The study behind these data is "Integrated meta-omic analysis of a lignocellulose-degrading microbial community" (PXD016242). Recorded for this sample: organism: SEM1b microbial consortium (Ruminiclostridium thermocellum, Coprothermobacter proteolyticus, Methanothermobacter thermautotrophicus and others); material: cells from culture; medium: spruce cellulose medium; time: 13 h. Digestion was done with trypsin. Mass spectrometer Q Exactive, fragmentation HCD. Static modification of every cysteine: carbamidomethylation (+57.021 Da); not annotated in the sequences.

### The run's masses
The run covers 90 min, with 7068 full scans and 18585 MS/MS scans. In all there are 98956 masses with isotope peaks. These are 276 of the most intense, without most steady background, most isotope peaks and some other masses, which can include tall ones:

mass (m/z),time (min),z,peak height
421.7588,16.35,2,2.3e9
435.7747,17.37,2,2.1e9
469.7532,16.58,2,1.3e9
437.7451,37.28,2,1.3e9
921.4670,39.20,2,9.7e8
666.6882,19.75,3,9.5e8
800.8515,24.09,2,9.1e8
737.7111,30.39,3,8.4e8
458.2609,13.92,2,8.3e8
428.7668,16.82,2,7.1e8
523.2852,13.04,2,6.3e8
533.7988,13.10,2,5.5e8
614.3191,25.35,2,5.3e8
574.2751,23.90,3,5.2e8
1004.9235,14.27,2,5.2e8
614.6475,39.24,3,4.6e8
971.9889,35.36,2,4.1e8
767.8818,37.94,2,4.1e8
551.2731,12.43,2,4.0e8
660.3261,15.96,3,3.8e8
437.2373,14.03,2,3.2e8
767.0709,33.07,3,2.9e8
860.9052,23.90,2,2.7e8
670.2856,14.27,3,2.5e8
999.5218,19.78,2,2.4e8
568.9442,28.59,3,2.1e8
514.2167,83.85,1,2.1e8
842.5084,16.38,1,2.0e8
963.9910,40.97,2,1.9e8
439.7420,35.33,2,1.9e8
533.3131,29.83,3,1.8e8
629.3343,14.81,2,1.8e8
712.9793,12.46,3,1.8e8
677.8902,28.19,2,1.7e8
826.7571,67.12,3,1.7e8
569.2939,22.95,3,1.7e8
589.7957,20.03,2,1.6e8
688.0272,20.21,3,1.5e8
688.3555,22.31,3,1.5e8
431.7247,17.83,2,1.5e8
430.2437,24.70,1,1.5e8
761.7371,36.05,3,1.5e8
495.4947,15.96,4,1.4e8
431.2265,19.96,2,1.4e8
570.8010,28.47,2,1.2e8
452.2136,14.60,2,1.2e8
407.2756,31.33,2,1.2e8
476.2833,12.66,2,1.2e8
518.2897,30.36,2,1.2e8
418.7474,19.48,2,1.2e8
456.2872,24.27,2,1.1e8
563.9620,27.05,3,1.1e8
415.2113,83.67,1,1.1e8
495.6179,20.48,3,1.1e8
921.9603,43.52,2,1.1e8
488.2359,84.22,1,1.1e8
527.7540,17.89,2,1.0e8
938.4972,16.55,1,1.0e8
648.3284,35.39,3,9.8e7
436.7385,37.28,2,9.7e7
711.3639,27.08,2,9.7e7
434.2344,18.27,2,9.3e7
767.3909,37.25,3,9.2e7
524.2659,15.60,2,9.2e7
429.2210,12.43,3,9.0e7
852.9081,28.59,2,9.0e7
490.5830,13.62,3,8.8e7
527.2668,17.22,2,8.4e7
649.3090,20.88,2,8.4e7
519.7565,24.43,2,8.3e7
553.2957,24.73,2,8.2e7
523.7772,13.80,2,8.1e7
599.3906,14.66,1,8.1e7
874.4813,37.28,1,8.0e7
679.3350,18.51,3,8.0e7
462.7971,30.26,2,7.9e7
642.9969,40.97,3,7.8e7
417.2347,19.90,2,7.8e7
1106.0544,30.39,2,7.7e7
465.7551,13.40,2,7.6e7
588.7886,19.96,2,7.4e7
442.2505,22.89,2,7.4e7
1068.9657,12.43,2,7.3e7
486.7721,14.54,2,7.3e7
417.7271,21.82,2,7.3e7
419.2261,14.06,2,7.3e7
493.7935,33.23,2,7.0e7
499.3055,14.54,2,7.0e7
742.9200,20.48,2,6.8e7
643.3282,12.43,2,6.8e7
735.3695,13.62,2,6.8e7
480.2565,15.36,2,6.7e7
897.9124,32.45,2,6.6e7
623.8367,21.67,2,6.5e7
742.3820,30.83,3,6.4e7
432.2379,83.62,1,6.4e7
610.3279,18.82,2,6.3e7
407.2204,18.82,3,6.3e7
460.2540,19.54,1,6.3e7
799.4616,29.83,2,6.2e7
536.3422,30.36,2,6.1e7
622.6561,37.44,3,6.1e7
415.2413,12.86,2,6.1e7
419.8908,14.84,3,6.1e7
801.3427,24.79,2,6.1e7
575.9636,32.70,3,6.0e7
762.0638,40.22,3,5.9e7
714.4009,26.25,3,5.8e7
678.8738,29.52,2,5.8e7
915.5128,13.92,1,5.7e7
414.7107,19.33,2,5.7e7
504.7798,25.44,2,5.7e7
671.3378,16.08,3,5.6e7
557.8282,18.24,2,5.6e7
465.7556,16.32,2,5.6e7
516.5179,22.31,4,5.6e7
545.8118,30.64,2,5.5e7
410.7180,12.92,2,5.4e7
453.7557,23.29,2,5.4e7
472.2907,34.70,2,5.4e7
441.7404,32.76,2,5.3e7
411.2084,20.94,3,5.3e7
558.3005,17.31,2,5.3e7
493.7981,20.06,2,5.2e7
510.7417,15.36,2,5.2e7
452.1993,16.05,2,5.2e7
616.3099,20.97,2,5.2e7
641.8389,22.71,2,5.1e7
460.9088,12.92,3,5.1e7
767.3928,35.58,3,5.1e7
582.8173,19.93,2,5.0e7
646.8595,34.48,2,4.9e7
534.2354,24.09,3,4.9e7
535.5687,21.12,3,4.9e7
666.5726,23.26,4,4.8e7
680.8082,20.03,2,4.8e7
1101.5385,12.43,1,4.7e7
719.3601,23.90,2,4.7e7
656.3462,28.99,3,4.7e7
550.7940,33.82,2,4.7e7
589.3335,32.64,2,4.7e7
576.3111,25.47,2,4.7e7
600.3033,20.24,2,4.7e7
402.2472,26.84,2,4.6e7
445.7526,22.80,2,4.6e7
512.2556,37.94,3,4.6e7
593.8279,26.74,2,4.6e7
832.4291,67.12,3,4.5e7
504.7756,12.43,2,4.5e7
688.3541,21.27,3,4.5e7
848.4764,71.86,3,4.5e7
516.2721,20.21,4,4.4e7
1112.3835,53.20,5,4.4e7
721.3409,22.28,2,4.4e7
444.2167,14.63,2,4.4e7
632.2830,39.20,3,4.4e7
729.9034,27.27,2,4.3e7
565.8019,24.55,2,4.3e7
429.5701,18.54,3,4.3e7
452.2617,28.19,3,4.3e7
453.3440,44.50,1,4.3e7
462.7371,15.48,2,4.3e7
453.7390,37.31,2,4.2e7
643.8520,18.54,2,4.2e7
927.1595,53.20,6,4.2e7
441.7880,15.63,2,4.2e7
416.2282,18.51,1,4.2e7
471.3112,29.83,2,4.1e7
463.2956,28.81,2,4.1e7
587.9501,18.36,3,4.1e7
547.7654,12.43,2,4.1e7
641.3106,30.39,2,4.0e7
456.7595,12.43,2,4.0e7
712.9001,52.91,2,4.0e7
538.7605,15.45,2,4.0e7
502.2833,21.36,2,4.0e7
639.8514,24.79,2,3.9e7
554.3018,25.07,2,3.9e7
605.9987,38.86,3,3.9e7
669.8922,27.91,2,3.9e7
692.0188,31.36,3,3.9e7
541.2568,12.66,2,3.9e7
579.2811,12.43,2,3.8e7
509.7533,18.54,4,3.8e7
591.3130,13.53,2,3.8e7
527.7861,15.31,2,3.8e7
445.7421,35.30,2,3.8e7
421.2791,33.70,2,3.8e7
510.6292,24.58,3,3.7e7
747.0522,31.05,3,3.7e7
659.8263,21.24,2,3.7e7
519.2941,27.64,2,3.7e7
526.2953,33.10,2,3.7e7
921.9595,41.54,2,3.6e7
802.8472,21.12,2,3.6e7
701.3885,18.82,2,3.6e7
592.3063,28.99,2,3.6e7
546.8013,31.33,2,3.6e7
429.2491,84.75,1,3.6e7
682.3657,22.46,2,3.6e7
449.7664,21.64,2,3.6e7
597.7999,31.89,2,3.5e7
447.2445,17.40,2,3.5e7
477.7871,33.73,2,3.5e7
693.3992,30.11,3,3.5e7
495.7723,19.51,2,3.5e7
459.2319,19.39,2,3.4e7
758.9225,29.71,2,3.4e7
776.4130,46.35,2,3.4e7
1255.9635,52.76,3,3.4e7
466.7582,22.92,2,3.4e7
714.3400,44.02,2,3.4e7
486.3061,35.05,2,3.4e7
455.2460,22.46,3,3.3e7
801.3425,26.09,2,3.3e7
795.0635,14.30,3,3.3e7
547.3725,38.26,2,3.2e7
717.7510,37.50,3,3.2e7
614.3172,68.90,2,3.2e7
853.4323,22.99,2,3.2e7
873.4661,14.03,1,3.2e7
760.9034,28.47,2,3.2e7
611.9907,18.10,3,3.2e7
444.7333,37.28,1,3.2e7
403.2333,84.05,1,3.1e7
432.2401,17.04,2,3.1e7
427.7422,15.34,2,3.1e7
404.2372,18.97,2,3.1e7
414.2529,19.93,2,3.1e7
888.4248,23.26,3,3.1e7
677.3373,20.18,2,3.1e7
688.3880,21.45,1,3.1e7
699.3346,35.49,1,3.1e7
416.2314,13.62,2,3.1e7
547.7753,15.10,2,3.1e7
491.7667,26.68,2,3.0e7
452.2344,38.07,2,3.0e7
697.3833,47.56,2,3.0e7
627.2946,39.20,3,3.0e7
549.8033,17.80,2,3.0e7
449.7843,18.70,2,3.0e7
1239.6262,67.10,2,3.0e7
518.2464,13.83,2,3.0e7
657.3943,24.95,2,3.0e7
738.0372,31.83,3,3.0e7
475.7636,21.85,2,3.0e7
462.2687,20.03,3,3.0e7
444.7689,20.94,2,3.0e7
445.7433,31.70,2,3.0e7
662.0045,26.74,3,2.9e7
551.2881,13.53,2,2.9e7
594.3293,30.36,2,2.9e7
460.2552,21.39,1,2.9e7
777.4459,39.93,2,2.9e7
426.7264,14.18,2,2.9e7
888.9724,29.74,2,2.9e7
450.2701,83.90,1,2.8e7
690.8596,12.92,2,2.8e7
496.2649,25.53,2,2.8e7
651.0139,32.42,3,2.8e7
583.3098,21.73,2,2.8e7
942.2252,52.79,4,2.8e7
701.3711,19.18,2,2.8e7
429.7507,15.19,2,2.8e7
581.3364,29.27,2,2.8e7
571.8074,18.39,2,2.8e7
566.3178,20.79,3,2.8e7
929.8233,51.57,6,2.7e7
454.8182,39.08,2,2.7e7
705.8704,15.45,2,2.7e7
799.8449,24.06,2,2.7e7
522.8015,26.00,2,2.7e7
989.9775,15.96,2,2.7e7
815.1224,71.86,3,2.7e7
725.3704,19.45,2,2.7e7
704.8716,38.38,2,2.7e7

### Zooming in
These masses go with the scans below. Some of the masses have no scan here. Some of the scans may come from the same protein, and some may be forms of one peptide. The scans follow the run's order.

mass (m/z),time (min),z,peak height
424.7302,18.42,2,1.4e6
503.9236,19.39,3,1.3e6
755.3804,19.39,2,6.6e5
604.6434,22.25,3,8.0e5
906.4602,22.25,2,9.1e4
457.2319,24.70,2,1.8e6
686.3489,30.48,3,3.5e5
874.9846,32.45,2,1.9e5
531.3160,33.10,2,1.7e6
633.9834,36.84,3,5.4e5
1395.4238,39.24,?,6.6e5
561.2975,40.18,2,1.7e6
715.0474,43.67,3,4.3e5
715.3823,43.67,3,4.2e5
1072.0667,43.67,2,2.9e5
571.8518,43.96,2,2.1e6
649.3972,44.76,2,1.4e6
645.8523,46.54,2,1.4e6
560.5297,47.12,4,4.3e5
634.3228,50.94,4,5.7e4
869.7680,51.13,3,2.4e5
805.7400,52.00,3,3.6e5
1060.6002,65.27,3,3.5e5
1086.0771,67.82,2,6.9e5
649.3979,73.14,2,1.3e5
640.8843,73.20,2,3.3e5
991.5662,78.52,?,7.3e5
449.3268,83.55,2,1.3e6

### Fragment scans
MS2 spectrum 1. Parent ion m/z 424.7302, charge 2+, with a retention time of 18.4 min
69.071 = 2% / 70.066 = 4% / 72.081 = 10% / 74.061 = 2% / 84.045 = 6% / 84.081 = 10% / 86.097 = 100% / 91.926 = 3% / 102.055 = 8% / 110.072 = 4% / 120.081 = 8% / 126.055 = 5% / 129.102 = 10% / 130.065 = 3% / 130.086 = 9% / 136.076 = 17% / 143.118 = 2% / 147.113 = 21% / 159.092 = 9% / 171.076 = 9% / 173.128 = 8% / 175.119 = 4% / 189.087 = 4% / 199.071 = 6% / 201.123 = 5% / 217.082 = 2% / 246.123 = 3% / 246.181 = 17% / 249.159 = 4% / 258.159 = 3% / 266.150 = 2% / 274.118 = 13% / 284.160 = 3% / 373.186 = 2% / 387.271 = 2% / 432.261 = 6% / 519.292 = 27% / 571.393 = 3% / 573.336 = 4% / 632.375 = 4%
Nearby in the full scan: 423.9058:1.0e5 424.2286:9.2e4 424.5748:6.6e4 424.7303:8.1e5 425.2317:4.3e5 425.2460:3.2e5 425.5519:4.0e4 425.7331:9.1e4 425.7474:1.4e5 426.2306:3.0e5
Proposed sequence: ESISWVK (confidence 0.90)
Fragment ions: 147.113: y1; 246.181: y2; 432.261: y3; 519.292: y4; 632.375: y5; 217.082: b2; 129.102: y1-H2O; 130.086: y1-NH3; 199.071: b2-H2O; 102.055: a1; 189.087: a2; 173.128: internal SI-CO; 201.123: internal SI; 246.123: internal SW-CO; 274.118: internal SW; 373.186: internal SWV; 72.081: immonium V; 84.045: immonium E-H2O; 84.081: immonium K-NH3; 86.097: immonium L/I; 159.092: immonium W

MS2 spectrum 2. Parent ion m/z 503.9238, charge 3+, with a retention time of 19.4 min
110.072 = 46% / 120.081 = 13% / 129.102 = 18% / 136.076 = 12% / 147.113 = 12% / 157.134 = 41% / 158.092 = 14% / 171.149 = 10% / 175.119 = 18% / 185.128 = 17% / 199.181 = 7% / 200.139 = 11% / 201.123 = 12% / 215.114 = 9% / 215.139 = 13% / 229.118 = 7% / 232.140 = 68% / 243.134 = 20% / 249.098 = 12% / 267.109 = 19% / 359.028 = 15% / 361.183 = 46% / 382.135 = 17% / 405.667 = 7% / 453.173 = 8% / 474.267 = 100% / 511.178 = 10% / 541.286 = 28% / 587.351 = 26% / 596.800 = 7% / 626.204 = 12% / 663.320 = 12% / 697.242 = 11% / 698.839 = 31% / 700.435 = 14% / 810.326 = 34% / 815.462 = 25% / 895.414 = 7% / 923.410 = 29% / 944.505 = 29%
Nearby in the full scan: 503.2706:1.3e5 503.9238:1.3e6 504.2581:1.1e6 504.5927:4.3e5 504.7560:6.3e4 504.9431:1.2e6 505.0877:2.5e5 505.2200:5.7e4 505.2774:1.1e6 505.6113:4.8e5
Proposed sequence: LADEHEDLILEGR (confidence 0.99)
Fragment ions: 175.119: y1; 232.140: y2; 361.183: y3; 474.267: y4; 587.351: y5; 700.435: y6; 815.462: y7; 944.505: y8; 541.286: y9²⁺; 663.320: y11²⁺; 698.839: y12²⁺; 185.128: b2; 810.326: b7; 405.667: b7²⁺; 923.410: b8; 158.092: y1-NH3; 215.114: y2-NH3; 596.800: y10-H2O²⁺; 157.134: a2; 895.414: a8; 201.123: internal DL-CO; 215.139: internal LE-CO; 229.118: internal DL; 243.134: internal LE; 249.098: internal EH-H2O; 267.109: internal EH; 382.135: internal DEH; 453.173: internal ADEH; 511.178: internal DEHE; 110.072: immonium H

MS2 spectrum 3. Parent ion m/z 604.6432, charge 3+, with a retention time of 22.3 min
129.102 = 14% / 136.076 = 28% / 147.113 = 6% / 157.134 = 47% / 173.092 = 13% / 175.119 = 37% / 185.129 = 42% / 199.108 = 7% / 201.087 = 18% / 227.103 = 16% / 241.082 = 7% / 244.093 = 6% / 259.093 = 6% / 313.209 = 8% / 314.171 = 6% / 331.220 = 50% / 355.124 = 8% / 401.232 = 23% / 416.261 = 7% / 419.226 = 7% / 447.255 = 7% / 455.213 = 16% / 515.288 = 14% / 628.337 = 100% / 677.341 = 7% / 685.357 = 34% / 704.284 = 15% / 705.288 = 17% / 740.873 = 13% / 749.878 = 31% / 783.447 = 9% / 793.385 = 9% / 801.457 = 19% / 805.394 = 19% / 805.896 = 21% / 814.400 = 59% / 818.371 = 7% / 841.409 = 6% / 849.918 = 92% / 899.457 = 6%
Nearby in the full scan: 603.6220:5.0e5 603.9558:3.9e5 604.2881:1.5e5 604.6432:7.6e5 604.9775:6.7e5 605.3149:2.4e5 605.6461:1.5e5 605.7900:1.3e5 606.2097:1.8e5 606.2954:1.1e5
Proposed sequence: IAEENPEIDIEIDRR (confidence 0.99)
Fragment ions: 175.119: y1; 331.220: y2; 801.457: y6; 401.232: y6²⁺; 515.288: y8²⁺; 628.337: y10²⁺; 685.357: y11²⁺; 749.878: y12²⁺; 814.400: y13²⁺; 849.918: y14²⁺; 185.129: b2; 314.171: b3; 313.209: y2-H2O; 783.447: y6-H2O; 899.457: y7-NH3; 740.873: y12-H2O²⁺; 805.394: y13-H2O²⁺; 841.409: y14-NH3²⁺; 157.134: a2; 173.092: internal AE-CO; 199.108: internal PE-CO; 201.087: internal AE; 227.103: internal PE; 241.082: internal EE-H2O; 244.093: internal EN; 259.093: internal EE; 455.213: internal PEID; 805.896: y13-H2O²⁺ iso1

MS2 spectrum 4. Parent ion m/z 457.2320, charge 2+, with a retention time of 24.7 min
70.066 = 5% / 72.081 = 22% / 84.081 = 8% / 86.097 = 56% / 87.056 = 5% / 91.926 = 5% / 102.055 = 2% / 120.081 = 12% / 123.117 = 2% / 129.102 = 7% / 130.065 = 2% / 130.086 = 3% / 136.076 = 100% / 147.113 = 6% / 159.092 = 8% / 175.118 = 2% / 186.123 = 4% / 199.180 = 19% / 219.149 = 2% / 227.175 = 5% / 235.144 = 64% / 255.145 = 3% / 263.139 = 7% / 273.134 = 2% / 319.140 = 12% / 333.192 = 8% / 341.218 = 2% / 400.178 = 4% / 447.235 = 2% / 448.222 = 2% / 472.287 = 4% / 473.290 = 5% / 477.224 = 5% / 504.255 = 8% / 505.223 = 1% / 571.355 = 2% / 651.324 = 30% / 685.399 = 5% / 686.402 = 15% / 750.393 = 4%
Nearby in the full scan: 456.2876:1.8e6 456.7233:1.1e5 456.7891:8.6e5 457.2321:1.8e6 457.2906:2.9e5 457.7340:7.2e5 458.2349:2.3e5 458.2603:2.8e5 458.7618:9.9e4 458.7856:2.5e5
Proposed sequence: YVFGNWK (confidence 0.99)
Fragment ions: 147.113: y1; 333.192: y2; 447.235: y3; 504.255: y4; 651.324: y5; 750.393: y6; 263.139: b2; 129.102: y1-H2O; 130.086: y1-NH3; 235.144: a2; 448.222: prec-H2O²⁺; 319.140: internal FGN; 72.081: immonium V; 84.081: immonium K-NH3; 87.056: immonium N; 120.081: immonium F; 136.076: immonium Y; 159.092: immonium W
Further peaks fit a co-eluting peptide: LINVSLPR (2+, m/z 456.29): 175.118: y1; 227.175: b2; 341.218: b3; 472.287: y4; 571.355: y5; 685.399: y6

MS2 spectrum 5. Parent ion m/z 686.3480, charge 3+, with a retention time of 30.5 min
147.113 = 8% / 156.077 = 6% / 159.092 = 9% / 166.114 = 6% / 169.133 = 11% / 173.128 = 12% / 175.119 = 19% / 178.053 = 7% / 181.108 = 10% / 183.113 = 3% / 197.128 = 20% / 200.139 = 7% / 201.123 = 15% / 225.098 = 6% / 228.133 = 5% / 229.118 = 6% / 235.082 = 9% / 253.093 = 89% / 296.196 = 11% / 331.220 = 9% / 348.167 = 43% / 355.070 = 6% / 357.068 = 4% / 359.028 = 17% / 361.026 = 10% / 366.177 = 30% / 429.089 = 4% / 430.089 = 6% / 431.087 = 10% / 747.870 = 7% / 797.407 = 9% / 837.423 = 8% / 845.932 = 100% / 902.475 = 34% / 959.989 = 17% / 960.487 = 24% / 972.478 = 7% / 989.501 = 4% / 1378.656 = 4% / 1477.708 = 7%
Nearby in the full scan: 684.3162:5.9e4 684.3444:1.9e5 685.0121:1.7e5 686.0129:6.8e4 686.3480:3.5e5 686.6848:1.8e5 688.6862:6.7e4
Proposed sequence: HDIPVVFCVGETLEERR isolated at M+1 (confidence 0.99)
Fragment ions: 175.119: y1; 331.220: y2; 166.114: y2²⁺; 989.501: y8; 747.870: y12²⁺; 797.407: y13²⁺; 845.932: y14²⁺; 902.475: y15²⁺; 959.989: y16²⁺; 253.093: b2; 366.177: b3; 972.478: y8-NH3; 1477.708: y12-NH3; 837.423: y14-NH3²⁺; 235.082: b2-H2O; 348.167: b3-H2O; 225.098: a2; 169.133: internal PV-CO; 197.128: internal PV; 201.123: internal DI-CO; 229.118: internal DI; 296.196: internal PVV; 960.487: y16²⁺ iso1

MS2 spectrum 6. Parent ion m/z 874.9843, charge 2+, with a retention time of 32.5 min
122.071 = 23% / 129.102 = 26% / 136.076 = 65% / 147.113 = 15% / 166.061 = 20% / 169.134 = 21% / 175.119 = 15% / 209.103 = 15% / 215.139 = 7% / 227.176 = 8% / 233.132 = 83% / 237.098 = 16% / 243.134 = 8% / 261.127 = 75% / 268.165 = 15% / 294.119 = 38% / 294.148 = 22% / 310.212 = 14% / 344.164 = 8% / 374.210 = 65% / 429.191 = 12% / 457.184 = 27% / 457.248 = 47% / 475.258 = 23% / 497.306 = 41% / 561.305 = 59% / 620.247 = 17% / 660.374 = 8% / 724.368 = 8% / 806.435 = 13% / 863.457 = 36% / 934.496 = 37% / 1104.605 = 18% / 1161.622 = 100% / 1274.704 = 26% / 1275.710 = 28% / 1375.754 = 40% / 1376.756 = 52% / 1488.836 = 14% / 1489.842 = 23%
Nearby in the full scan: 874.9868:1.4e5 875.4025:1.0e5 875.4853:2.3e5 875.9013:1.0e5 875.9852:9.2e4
Proposed sequence: M(+15.99)IITIGGLAGTGTTTVAR (confidence 0.99)
Fragment ions: 175.119: y1; 806.435: y8; 863.457: y9; 934.496: y10; 1104.605: y12; 1161.622: y13; 1274.704: y14; 1375.754: y15; 1488.836: y16; 261.127: b2; 374.210: b3; 475.258: b4; 310.212: b3-CH4SO; 457.248: b4-H2O; 233.132: a2; 215.139: internal IT; 227.176: internal II; 1275.710: y14 iso1; 1376.756: y15 iso1; 1489.842: y16 iso1

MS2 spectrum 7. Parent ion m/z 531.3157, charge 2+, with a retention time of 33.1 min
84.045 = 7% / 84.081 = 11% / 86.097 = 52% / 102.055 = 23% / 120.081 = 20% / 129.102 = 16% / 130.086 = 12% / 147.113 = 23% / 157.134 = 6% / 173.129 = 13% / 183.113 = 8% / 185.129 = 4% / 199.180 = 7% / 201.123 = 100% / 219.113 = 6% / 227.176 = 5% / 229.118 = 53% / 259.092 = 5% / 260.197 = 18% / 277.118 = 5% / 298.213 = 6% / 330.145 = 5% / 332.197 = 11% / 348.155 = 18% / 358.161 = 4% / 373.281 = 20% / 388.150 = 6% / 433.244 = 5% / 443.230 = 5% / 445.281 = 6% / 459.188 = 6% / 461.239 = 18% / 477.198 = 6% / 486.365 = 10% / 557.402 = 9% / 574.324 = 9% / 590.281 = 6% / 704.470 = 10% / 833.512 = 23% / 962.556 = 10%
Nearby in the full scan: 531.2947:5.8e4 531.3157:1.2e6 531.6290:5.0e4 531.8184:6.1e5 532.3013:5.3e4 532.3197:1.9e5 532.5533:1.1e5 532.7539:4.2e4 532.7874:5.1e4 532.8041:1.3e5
Proposed sequence: VEEFAIIIK (confidence 0.99)
Fragment ions: 147.113: y1; 260.197: y2; 373.281: y3; 486.365: y4; 557.402: y5; 704.470: y6; 833.512: y7; 962.556: y8; 229.118: b2; 358.161: b3; 129.102: y1-H2O; 130.086: y1-NH3; 201.123: a2; 157.134: internal AI-CO; 185.129: internal AI; 199.180: internal II-CO; 219.113: internal FA; 227.176: internal II; 259.092: internal EE; 277.118: internal EF; 298.213: internal AII; 330.145: internal EFA-H2O; 332.197: internal FAI; 348.155: internal EFA; 445.281: internal FAII; 461.239: internal EFAI; 477.198: internal EEFA; 84.045: immonium E-H2O; 84.081: immonium K-NH3; 86.097: immonium L/I; 102.055: immonium E; 120.081: immonium F

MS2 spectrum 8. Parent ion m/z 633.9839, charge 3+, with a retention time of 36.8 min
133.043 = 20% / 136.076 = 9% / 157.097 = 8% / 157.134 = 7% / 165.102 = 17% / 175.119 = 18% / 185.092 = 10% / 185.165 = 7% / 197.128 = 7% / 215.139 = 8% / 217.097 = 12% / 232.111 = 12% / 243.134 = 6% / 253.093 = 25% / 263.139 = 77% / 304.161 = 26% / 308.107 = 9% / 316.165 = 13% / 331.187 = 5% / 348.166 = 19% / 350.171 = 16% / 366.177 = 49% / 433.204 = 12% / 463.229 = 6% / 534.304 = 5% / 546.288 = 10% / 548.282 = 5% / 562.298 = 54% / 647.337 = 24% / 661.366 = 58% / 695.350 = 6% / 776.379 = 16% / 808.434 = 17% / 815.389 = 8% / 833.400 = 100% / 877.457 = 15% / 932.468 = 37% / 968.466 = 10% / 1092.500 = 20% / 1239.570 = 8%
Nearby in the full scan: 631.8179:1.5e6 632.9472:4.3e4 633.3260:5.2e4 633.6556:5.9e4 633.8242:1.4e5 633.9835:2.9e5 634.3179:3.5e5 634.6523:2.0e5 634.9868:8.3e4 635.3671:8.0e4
Proposed sequence: HDIPVVFCVGETLEER (confidence 0.99)
Fragment ions: 175.119: y1; 304.161: y2; 433.204: y3; 546.288: y4; 647.337: y5; 776.379: y6; 833.400: y7; 932.468: y8; 1092.500: y9; 1239.570: y10; 253.093: b2; 366.177: b3; 463.229: b4; 562.298: b5; 661.366: b6; 331.187: b6²⁺; 808.434: b7; 968.466: b8; 815.389: y7-H2O; 348.166: b3-H2O; 534.304: a5; 157.097: internal VG; 197.128: internal PV; 215.139: internal TL; 243.134: internal LE; 308.107: internal FC; 133.043: immonium C(cam)

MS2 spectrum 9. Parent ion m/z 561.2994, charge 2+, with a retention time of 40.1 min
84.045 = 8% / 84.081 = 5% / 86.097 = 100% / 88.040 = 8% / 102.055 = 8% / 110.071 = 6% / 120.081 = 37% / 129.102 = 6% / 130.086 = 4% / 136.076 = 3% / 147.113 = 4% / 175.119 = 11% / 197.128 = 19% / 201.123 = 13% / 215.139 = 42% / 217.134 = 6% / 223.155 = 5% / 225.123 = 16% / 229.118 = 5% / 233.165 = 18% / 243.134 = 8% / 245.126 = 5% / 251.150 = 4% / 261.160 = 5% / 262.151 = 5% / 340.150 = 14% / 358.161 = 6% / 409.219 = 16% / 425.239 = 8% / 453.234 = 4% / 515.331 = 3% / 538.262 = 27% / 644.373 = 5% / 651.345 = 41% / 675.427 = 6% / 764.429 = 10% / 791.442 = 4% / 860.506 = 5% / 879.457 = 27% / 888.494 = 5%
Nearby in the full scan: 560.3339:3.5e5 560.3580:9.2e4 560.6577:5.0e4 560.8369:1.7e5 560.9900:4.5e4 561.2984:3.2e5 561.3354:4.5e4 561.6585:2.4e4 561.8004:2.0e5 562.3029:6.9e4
Proposed sequence: ELDILEFSR (confidence 0.90)
Fragment ions: 175.119: y1; 262.151: y2; 409.219: y3; 538.262: y4; 651.345: y5; 764.429: y6; 879.457: y7; 243.134: b2; 358.161: b3; 245.126: y2-NH3; 225.123: b2-H2O; 340.150: b3-H2O; 453.234: b4-H2O; 102.055: a1; 215.139: a2; 201.123: internal LD-CO; 229.118: internal LD; 84.045: immonium E-H2O; 86.097: immonium L/I; 88.040: immonium D; 120.081: immonium F
Further peaks fit a co-eluting peptide: HIVEVTIPFEGGLLR (3+, m/z 560.66): 251.150: b2; 515.331: y5; 644.373: y6; 791.442: y7; 888.494: y8

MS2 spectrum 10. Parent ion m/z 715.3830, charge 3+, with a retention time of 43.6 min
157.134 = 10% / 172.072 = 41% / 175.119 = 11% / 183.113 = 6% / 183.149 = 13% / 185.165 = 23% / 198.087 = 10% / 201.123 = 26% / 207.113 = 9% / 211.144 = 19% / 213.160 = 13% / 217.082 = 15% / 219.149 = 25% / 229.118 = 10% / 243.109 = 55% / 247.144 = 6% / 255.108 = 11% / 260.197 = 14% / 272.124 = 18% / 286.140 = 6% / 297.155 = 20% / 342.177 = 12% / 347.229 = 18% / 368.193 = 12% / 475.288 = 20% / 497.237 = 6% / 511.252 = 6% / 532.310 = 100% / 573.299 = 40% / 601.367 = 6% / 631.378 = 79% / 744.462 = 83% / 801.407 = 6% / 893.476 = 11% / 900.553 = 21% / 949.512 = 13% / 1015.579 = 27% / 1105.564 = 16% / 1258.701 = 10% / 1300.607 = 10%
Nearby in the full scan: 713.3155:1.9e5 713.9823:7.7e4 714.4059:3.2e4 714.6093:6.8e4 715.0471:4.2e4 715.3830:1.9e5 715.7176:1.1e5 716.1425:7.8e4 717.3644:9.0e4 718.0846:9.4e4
Proposed sequence: GNAVDISEVSGVDGVLVGGASLK isolated at M+1 (confidence 0.99)
Fragment ions: 260.197: y2; 347.229: y3; 475.288: y5; 532.310: y6; 631.378: y7; 744.462: y8; 900.553: y10; 1015.579: y11; 1258.701: y14; 172.072: b2; 243.109: b3; 342.177: b4; 1300.607: b14; 201.123: y4-NH3²⁺; 185.165: internal VL-CO; 213.160: internal VL; 217.082: internal SE; 229.118: internal DI; 272.124: internal GVD; 286.140: internal AVD

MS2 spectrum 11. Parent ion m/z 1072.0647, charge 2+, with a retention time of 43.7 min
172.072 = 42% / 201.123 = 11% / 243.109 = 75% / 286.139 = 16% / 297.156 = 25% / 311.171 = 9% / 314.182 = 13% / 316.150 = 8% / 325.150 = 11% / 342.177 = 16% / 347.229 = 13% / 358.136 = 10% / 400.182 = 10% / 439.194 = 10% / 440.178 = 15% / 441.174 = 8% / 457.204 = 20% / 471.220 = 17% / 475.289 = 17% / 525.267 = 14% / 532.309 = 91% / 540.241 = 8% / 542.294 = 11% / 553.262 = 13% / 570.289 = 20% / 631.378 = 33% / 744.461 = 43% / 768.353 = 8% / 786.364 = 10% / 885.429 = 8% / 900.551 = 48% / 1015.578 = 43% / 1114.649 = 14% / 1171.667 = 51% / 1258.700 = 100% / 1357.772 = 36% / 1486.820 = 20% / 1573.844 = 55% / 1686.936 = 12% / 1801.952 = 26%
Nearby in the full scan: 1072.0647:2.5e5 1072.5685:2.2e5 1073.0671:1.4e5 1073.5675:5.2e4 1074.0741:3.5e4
Proposed sequence: GNAVDISEVSGVDGVLVGGASLK (confidence 0.99)
Fragment ions: 347.229: y3; 475.289: y5; 532.309: y6; 631.378: y7; 744.461: y8; 900.551: y10; 1015.578: y11; 1114.649: y12; 1171.667: y13; 1258.700: y14; 1357.772: y15; 1486.820: y16; 1573.844: y17; 1686.936: y18; 1801.952: y19; 172.072: b2; 243.109: b3; 342.177: b4; 457.204: b5; 570.289: b6; 786.364: b8; 885.429: b9; 325.150: b4-NH3; 439.194: b5-H2O; 440.178: b5-NH3; 553.262: b6-NH3; 768.353: b8-H2O; 314.182: a4; 542.294: a6; 201.123: internal IS; 286.139: internal AVD; 316.150: internal DIS; 400.182: internal NAVD

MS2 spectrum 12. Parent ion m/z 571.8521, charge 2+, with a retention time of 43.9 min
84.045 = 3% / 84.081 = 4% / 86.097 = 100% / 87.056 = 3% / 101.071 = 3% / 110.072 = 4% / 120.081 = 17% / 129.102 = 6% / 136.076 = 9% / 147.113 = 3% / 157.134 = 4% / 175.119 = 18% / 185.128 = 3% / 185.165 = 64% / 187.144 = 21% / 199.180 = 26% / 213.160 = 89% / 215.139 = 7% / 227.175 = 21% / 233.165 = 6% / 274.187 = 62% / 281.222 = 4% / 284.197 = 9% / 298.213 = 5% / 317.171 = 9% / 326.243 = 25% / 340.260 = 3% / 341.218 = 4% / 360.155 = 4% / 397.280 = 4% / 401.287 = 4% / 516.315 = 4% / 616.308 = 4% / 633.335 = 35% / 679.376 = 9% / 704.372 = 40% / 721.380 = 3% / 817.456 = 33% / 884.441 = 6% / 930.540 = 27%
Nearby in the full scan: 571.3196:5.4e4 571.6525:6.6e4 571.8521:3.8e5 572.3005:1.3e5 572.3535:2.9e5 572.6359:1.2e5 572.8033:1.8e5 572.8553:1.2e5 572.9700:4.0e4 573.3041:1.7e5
Proposed sequence: VLLIAPFDVR (confidence 0.99)
Fragment ions: 175.119: y1; 274.187: y2; 633.335: y5; 317.171: y5²⁺; 704.372: y6; 817.456: y7; 930.540: y8; 213.160: b2; 326.243: b3; 616.308: y5-NH3; 185.165: a2; 157.134: internal IA-CO; 185.128: internal IA; 199.180: internal LL-CO; 227.175: internal LL; 298.213: internal LIA; 340.260: internal LLI; 360.155: internal PFD; 86.097: immonium L/I; 120.081: immonium F

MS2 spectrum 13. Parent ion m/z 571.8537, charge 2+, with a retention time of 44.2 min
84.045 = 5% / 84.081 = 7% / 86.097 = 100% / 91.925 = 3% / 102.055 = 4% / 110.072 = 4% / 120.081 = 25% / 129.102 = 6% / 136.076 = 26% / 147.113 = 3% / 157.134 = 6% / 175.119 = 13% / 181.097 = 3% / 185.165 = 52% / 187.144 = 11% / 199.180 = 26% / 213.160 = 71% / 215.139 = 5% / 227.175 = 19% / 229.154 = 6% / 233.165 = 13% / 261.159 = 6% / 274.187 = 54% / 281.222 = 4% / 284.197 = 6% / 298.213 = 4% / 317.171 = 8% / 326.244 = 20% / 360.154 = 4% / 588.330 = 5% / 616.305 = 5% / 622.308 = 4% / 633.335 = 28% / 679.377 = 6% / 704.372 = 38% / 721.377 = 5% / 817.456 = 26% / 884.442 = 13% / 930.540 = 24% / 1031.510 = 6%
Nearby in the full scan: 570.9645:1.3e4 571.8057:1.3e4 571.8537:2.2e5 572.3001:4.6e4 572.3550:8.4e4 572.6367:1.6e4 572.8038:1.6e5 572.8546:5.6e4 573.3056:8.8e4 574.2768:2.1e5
Same precursor as scan 12 and at about the same time. Recurring here: scan 12's b3, y1, y2, y5, y5²⁺, y6, y7 and y8.
Proposed sequence: VLLIAPFDVR (confidence 0.99)
Fragment ions: 175.119: y1; 274.187: y2; 633.335: y5; 317.171: y5²⁺; 704.372: y6; 817.456: y7; 930.540: y8; 213.160: b2; 326.244: b3; 616.305: y5-NH3; 185.165: a2; 199.180: internal LL-CO; 227.175: internal LL; 298.213: internal LIA; 360.154: internal PFD; 86.097: immonium L/I; 120.081: immonium F
Further peaks fit a co-eluting peptide: IFYVNWFR (2+, m/z 572.80): 261.159: b2; 622.308: y4; 721.377: y5; 884.442: y6; 1031.510: y7

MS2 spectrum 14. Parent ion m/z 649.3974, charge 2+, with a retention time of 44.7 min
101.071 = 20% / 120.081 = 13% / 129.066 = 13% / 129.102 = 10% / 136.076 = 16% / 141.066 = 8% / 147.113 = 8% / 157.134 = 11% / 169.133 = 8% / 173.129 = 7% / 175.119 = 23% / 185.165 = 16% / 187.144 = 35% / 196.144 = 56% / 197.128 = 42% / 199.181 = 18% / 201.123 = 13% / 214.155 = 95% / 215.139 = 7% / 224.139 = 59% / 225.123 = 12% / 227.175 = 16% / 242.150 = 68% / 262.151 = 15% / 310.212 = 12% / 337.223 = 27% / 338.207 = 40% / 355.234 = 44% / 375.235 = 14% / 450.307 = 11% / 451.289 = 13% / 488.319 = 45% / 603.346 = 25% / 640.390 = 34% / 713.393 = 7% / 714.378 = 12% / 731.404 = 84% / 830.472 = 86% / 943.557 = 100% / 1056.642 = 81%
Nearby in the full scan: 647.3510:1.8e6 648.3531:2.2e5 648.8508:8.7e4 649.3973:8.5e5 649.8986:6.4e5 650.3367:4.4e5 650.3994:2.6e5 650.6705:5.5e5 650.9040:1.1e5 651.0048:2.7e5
Proposed sequence: QLILVQDILSR (confidence 0.99)
Fragment ions: 175.119: y1; 262.151: y2; 375.235: y3; 488.319: y4; 603.346: y5; 731.404: y6; 830.472: y7; 943.557: y8; 1056.642: y9; 242.150: b2; 355.234: b3; 713.393: y6-H2O; 714.378: y6-NH3; 224.139: b2-H2O; 225.123: b2-NH3; 337.223: b3-H2O; 338.207: b3-NH3; 450.307: b4-H2O; 451.289: b4-NH3; 101.071: a1; 214.155: a2; 640.390: prec-H2O²⁺; 173.129: internal LS-CO; 199.181: internal LI-CO; 201.123: internal LS; 227.175: internal LI

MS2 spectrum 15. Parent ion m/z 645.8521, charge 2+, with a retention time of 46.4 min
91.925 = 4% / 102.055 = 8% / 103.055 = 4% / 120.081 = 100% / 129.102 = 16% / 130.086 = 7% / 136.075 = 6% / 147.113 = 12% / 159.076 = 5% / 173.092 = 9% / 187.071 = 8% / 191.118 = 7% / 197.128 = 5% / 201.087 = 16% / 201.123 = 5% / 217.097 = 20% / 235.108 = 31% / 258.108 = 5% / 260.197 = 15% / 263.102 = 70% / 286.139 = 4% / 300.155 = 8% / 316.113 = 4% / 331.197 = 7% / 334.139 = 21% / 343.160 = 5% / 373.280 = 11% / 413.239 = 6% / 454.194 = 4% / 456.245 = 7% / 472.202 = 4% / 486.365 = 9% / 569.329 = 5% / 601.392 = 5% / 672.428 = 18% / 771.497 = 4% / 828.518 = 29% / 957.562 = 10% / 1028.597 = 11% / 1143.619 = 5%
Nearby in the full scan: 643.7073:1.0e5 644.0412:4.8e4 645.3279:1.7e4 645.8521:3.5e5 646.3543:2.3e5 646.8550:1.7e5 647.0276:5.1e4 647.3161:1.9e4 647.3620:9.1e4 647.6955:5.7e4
Proposed sequence: FDAEGVADIILK (confidence 0.99)
Fragment ions: 147.113: y1; 260.197: y2; 373.280: y3; 486.365: y4; 601.392: y5; 672.428: y6; 771.497: y7; 828.518: y8; 957.562: y9; 1028.597: y10; 1143.619: y11; 263.102: b2; 334.139: b3; 129.102: y1-H2O; 130.086: y1-NH3; 235.108: a2; 159.076: internal DA-CO; 173.092: internal AE-CO; 187.071: internal DA; 201.087: internal AE; 258.108: internal AEG; 286.139: internal EGV; 300.155: internal ADI; 316.113: internal DAE; 343.160: internal GVAD; 413.239: internal ADII; 102.055: immonium E; 120.081: immonium F

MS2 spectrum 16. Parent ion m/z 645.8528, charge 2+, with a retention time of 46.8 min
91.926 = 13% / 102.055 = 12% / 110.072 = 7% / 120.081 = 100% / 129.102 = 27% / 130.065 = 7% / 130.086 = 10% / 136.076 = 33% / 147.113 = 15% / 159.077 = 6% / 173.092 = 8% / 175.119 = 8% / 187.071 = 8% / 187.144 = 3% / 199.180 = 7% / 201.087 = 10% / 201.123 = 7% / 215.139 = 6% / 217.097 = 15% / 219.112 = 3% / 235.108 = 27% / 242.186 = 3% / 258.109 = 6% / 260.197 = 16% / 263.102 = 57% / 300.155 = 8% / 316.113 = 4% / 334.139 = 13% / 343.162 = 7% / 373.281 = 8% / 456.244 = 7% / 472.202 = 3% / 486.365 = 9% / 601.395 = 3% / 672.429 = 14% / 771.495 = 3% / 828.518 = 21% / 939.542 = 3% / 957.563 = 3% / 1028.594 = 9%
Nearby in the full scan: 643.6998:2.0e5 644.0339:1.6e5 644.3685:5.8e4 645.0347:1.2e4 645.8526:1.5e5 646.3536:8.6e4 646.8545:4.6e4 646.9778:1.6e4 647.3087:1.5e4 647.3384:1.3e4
Same precursor as scan 15 and at about the same time. Shared peaks include that scan's y3, y4, y5, y6, y7, y8, y9 and y10.
Proposed sequence: FDAEGVADIILK (confidence 0.99)
Fragment ions: 147.113: y1; 260.197: y2; 373.281: y3; 486.365: y4; 601.395: y5; 672.429: y6; 771.495: y7; 828.518: y8; 957.563: y9; 1028.594: y10; 263.102: b2; 334.139: b3; 129.102: y1-H2O; 130.086: y1-NH3; 242.186: y2-H2O; 939.542: y9-H2O; 235.108: a2; 159.077: internal DA-CO; 173.092: internal AE-CO; 187.071: internal DA; 201.087: internal AE; 258.109: internal AEG; 300.155: internal ADI; 316.113: internal DAE; 343.162: internal GVAD; 102.055: immonium E; 120.081: immonium F

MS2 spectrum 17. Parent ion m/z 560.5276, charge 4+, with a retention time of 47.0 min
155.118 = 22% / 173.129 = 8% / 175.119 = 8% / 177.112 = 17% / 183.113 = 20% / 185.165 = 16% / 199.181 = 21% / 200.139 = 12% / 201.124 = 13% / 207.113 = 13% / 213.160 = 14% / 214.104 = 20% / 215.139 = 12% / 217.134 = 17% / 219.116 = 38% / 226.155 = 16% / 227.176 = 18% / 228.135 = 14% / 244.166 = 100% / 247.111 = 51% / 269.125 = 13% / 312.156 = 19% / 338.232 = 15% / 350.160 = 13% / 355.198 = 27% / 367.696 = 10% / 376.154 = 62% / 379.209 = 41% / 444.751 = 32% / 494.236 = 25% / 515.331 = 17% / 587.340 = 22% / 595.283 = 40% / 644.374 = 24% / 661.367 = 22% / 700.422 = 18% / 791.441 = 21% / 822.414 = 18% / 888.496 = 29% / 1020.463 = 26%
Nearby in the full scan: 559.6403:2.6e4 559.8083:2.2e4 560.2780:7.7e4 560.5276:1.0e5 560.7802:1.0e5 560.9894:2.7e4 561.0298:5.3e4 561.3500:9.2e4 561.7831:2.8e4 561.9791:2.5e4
Proposed sequence: none found

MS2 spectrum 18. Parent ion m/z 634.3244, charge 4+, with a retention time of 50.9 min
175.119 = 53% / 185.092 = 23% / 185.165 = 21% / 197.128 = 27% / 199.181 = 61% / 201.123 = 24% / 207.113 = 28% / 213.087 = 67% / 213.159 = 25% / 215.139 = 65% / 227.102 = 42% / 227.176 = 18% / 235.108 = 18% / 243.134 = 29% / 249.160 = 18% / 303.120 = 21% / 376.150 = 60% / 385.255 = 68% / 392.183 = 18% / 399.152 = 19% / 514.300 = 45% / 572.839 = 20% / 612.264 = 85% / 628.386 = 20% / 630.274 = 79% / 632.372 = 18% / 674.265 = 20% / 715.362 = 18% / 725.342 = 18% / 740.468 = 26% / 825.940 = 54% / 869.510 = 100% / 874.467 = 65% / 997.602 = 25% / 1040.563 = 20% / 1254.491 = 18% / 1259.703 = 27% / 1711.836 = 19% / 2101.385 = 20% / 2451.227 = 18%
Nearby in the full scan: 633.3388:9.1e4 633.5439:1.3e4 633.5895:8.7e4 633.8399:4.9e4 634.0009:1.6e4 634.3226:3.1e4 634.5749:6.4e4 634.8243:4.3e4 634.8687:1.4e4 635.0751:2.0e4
Proposed sequence: no reliable match

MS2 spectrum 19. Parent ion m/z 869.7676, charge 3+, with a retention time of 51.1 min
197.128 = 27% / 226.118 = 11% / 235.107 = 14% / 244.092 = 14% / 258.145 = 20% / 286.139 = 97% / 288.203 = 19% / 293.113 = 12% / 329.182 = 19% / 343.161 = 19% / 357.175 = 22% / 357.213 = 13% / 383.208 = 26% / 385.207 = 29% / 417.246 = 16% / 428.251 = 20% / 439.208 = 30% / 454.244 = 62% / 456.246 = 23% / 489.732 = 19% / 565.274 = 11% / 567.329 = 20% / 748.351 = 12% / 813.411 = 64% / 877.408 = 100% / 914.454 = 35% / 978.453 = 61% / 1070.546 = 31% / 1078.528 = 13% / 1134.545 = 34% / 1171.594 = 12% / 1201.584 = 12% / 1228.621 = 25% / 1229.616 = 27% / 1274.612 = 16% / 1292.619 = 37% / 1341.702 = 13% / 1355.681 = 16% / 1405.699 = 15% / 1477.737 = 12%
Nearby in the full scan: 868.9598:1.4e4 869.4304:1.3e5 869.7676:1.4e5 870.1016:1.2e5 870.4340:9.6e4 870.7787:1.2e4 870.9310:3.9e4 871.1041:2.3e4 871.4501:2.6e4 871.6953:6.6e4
Proposed sequence: GDIVAYEPVWAIGTGVTPTM(+15.99)DEIR isolated at M+1 (confidence 0.90)
Fragment ions: 288.203: y2; 417.246: y3; 877.408: y7; 439.208: y7²⁺; 978.453: y8; 489.732: y8²⁺; 1134.545: y10; 1292.619: y12; 1405.699: y13; 286.139: b3; 385.207: b4; 456.246: b5; 748.351: b7; 1201.584: b11; 813.411: y7-CH4SO; 914.454: y8-CH4SO; 1070.546: y10-CH4SO; 1171.594: y11-CH4SO; 1228.621: y12-CH4SO; 1274.612: y12-H2O; 1341.702: y13-CH4SO; 258.145: a3; 357.213: a4; 428.251: a5; 197.128: internal PV; 235.107: internal AY; 293.113: internal YE; 329.182: internal IGTG; 383.208: internal PVW; 454.244: internal PVWA; 567.329: internal PVWAI; 1229.616: y12-CH4SO iso1

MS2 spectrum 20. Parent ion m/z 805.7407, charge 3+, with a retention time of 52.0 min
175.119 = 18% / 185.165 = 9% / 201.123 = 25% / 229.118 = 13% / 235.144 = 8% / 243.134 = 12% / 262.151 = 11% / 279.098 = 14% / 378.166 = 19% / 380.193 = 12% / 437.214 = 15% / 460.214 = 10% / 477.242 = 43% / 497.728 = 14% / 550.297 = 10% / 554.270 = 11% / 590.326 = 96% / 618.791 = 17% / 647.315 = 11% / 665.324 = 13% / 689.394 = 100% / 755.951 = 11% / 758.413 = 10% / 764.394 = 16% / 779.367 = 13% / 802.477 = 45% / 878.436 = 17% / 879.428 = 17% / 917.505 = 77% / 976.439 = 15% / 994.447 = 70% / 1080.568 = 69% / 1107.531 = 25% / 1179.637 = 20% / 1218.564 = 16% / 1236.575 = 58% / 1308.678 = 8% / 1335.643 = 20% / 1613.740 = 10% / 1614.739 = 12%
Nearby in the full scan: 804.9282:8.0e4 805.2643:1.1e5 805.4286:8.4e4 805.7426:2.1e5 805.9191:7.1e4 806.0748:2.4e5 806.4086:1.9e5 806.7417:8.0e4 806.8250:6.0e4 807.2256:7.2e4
Proposed sequence: EIHGIDVDDLEVYDIVINTSR (confidence 0.99)
Fragment ions: 175.119: y1; 262.151: y2; 477.242: y4; 590.326: y5; 689.394: y6; 802.477: y7; 917.505: y8; 1080.568: y9; 1179.637: y10; 1308.678: y11; 243.134: b2; 380.193: b3; 437.214: b4; 550.297: b5; 665.324: b6; 764.394: b7; 879.428: b8; 994.447: b9; 497.728: b9²⁺; 1107.531: b10; 554.270: b10²⁺; 1236.575: b11; 618.791: b11²⁺; 1335.643: b12; 1613.740: b14; 460.214: y4-NH3; 647.315: b6-H2O; 976.439: b9-H2O; 1218.564: b11-H2O; 201.123: internal ID-CO; 229.118: internal ID; 279.098: internal YD; 378.166: internal VYD; 1614.739: b14 iso1

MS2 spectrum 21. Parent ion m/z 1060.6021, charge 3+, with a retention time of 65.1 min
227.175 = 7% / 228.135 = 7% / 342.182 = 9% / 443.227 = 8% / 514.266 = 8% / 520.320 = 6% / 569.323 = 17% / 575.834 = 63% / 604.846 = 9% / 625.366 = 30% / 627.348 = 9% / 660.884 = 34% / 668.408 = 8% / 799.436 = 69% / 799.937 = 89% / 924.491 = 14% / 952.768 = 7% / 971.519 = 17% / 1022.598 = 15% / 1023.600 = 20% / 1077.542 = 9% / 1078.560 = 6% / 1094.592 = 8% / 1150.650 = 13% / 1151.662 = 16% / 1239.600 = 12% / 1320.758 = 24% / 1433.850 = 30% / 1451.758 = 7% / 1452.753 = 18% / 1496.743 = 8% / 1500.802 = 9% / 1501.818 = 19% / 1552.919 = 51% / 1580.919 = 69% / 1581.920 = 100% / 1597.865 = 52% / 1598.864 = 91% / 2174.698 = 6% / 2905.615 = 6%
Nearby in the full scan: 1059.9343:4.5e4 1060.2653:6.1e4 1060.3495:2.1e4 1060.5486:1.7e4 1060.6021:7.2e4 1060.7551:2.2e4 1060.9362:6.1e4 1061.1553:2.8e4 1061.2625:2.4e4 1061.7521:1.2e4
Proposed sequence: LLGEVRPASVQVALFPPFTALSSFQYLVK isolated at M+2 (confidence 0.90)
Fragment ions: 971.519: y8; 1500.802: y13; 1597.865: y14; 799.436: y14²⁺; 227.175: b2; 668.408: b6; 1022.598: b10; 1150.650: b11; 575.834: b11²⁺; 625.366: b12²⁺; 1320.758: b13; 660.884: b13²⁺; 1433.850: b14; 1580.919: b15; 569.323: y10-H2O²⁺; 1552.919: a15; 228.135: internal VQ; 342.182: internal FPP; 443.227: internal PPFT; 514.266: internal PPFTA; 627.348: internal PPFTAL; 799.937: y14²⁺ iso1; 1023.600: b10 iso1; 1151.662: b11 iso1; 1581.920: b15 iso1; 1598.864: y14 iso1

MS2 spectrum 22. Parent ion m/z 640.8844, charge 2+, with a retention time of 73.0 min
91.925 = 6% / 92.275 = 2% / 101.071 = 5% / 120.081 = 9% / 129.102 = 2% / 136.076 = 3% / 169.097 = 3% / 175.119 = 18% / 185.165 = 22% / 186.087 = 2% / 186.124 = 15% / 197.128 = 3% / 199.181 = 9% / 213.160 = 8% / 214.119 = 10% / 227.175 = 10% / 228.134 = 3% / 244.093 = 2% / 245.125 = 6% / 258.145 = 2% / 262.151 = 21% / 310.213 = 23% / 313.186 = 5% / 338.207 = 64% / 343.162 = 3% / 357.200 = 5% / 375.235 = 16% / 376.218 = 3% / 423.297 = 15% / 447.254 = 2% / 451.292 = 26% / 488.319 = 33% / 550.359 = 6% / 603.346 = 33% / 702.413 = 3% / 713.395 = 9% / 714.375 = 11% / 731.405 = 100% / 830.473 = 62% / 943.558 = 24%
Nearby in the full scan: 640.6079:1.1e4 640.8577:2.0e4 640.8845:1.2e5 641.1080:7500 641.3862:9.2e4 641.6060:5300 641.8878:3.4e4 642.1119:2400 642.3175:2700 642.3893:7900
Relative to scan 14, the neutral mass is about 17.03 Da lighter. The peaks in common include that scan's y1, y2, y3, y4, y5, y6, y7 and y8. Moved by the same mass: that scan's b3 to 338.207.
Proposed sequence: (-17.03)-QLILVQDILSR (confidence 0.99)
Fragment ions: 175.119: y1; 262.151: y2; 375.235: y3; 488.319: y4; 603.346: y5; 731.405: y6; 830.473: y7; 943.558: y8; 338.207: b3; 451.292: b4; 550.359: b5; 245.125: y2-NH3; 713.395: y6-H2O; 714.375: y6-NH3; 357.200: y6-H2O²⁺; 197.128: a2; 310.213: a3; 423.297: a4; 185.165: internal LV-CO; 199.181: internal LI-CO; 213.160: internal LV; 227.175: internal LI; 228.134: internal VQ; 244.093: internal QD; 343.162: internal VQD; 101.071: immonium Q

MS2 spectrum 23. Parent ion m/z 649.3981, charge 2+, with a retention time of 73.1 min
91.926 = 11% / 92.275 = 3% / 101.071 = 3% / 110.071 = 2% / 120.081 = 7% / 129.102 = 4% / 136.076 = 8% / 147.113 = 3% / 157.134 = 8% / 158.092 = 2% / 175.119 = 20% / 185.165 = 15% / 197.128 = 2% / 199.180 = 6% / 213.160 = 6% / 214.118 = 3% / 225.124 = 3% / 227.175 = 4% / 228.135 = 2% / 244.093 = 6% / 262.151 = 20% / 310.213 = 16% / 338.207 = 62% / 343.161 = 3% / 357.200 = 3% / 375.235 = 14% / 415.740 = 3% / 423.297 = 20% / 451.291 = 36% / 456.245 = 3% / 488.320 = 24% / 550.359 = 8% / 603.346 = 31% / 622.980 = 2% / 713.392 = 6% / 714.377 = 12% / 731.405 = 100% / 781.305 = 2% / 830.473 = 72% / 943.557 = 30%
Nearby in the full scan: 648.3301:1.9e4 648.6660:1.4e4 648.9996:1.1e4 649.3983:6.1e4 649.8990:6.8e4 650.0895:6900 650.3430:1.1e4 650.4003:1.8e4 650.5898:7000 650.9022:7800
The same precursor as scan 14, but 28 min later. Recurring here: that scan's y1, y2, y3, y4, y5, y6, y7 and y8.
Proposed sequence: QLILVQDILSR (confidence 0.99)
Fragment ions: 175.119: y1; 262.151: y2; 375.235: y3; 488.320: y4; 603.346: y5; 731.405: y6; 830.473: y7; 415.740: y7²⁺; 943.557: y8; 158.092: y1-NH3; 713.392: y6-H2O; 714.377: y6-NH3; 357.200: y6-H2O²⁺; 225.124: b2-NH3; 338.207: b3-NH3; 451.291: b4-NH3; 550.359: b5-NH3; 101.071: a1; 185.165: internal LV-CO; 199.180: internal LI-CO; 213.160: internal LV; 227.175: internal LI; 228.135: internal VQ; 244.093: internal QD; 343.161: internal VQD; 456.245: internal LVQD

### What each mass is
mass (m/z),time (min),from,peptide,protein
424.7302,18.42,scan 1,ESISWVK,tpiA
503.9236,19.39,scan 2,LADEHEDLILEGR,cmk
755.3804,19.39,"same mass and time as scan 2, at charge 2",LADEHEDLILEGR,cmk
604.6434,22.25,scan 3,IAEENPEIDIEIDRR,cmk
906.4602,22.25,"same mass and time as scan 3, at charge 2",IAEENPEIDIEIDRR,cmk
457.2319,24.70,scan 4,YVFGNWK,tpiA
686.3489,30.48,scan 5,HDIPVVFCVGETLEERR isolated at M+1,tpiA
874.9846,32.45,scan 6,M(+15.99)IITIGGLAGTGTTTVAR,cmk
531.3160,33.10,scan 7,VEEFAIIIK,tpiA
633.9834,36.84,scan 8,HDIPVVFCVGETLEER,tpiA
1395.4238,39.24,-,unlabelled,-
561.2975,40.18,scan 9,ELDILEFSR,cmk
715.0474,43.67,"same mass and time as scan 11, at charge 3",GNAVDISEVSGVDGVLVGGASLK,tpiA
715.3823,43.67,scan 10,GNAVDISEVSGVDGVLVGGASLK isolated at M+1,tpiA
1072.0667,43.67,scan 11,GNAVDISEVSGVDGVLVGGASLK,tpiA
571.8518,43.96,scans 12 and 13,VLLIAPFDVR,cmk
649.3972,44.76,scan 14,QLILVQDILSR,tpiA
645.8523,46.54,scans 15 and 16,FDAEGVADIILK,cmk
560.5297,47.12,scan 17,unlabelled,-
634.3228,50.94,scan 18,unlabelled,-
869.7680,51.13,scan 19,GDIVAYEPVWAIGTGVTPTM(+15.99)DEIR isolated at M+1,tpiA
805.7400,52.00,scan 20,EIHGIDVDDLEVYDIVINTSR,cmk
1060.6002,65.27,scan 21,LLGEVRPASVQVALFPPFTALSSFQYLVK isolated at M+2,tpiA
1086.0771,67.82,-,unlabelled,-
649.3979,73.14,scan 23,QLILVQDILSR,tpiA
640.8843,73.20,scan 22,(-17.03)-QLILVQDILSR,tpiA
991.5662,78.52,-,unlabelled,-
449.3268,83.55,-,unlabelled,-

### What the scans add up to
- Scans 1, 4, 5, 7, 8, 10, 11, 14, 19, 21, 22 and 23: 9 peptides of Triosephosphate isomerase (tpiA, B5Y8I1, Coprothermobacter proteolyticus). These scans cover residues 3-9, 24-52, 116-132, 143-184 and 202-233 of its 239 residues.
- Scans 2, 3, 6, 9, 12, 13, 15, 16 and 20: 7 peptides of Cytidylate kinase (cmk, A0A7J4MUK0, Methanothermobacter thermautotrophicus). These scans cover residues 1-18, 43-66, 70-82, 94-103 and 135-167 of its 172 residues.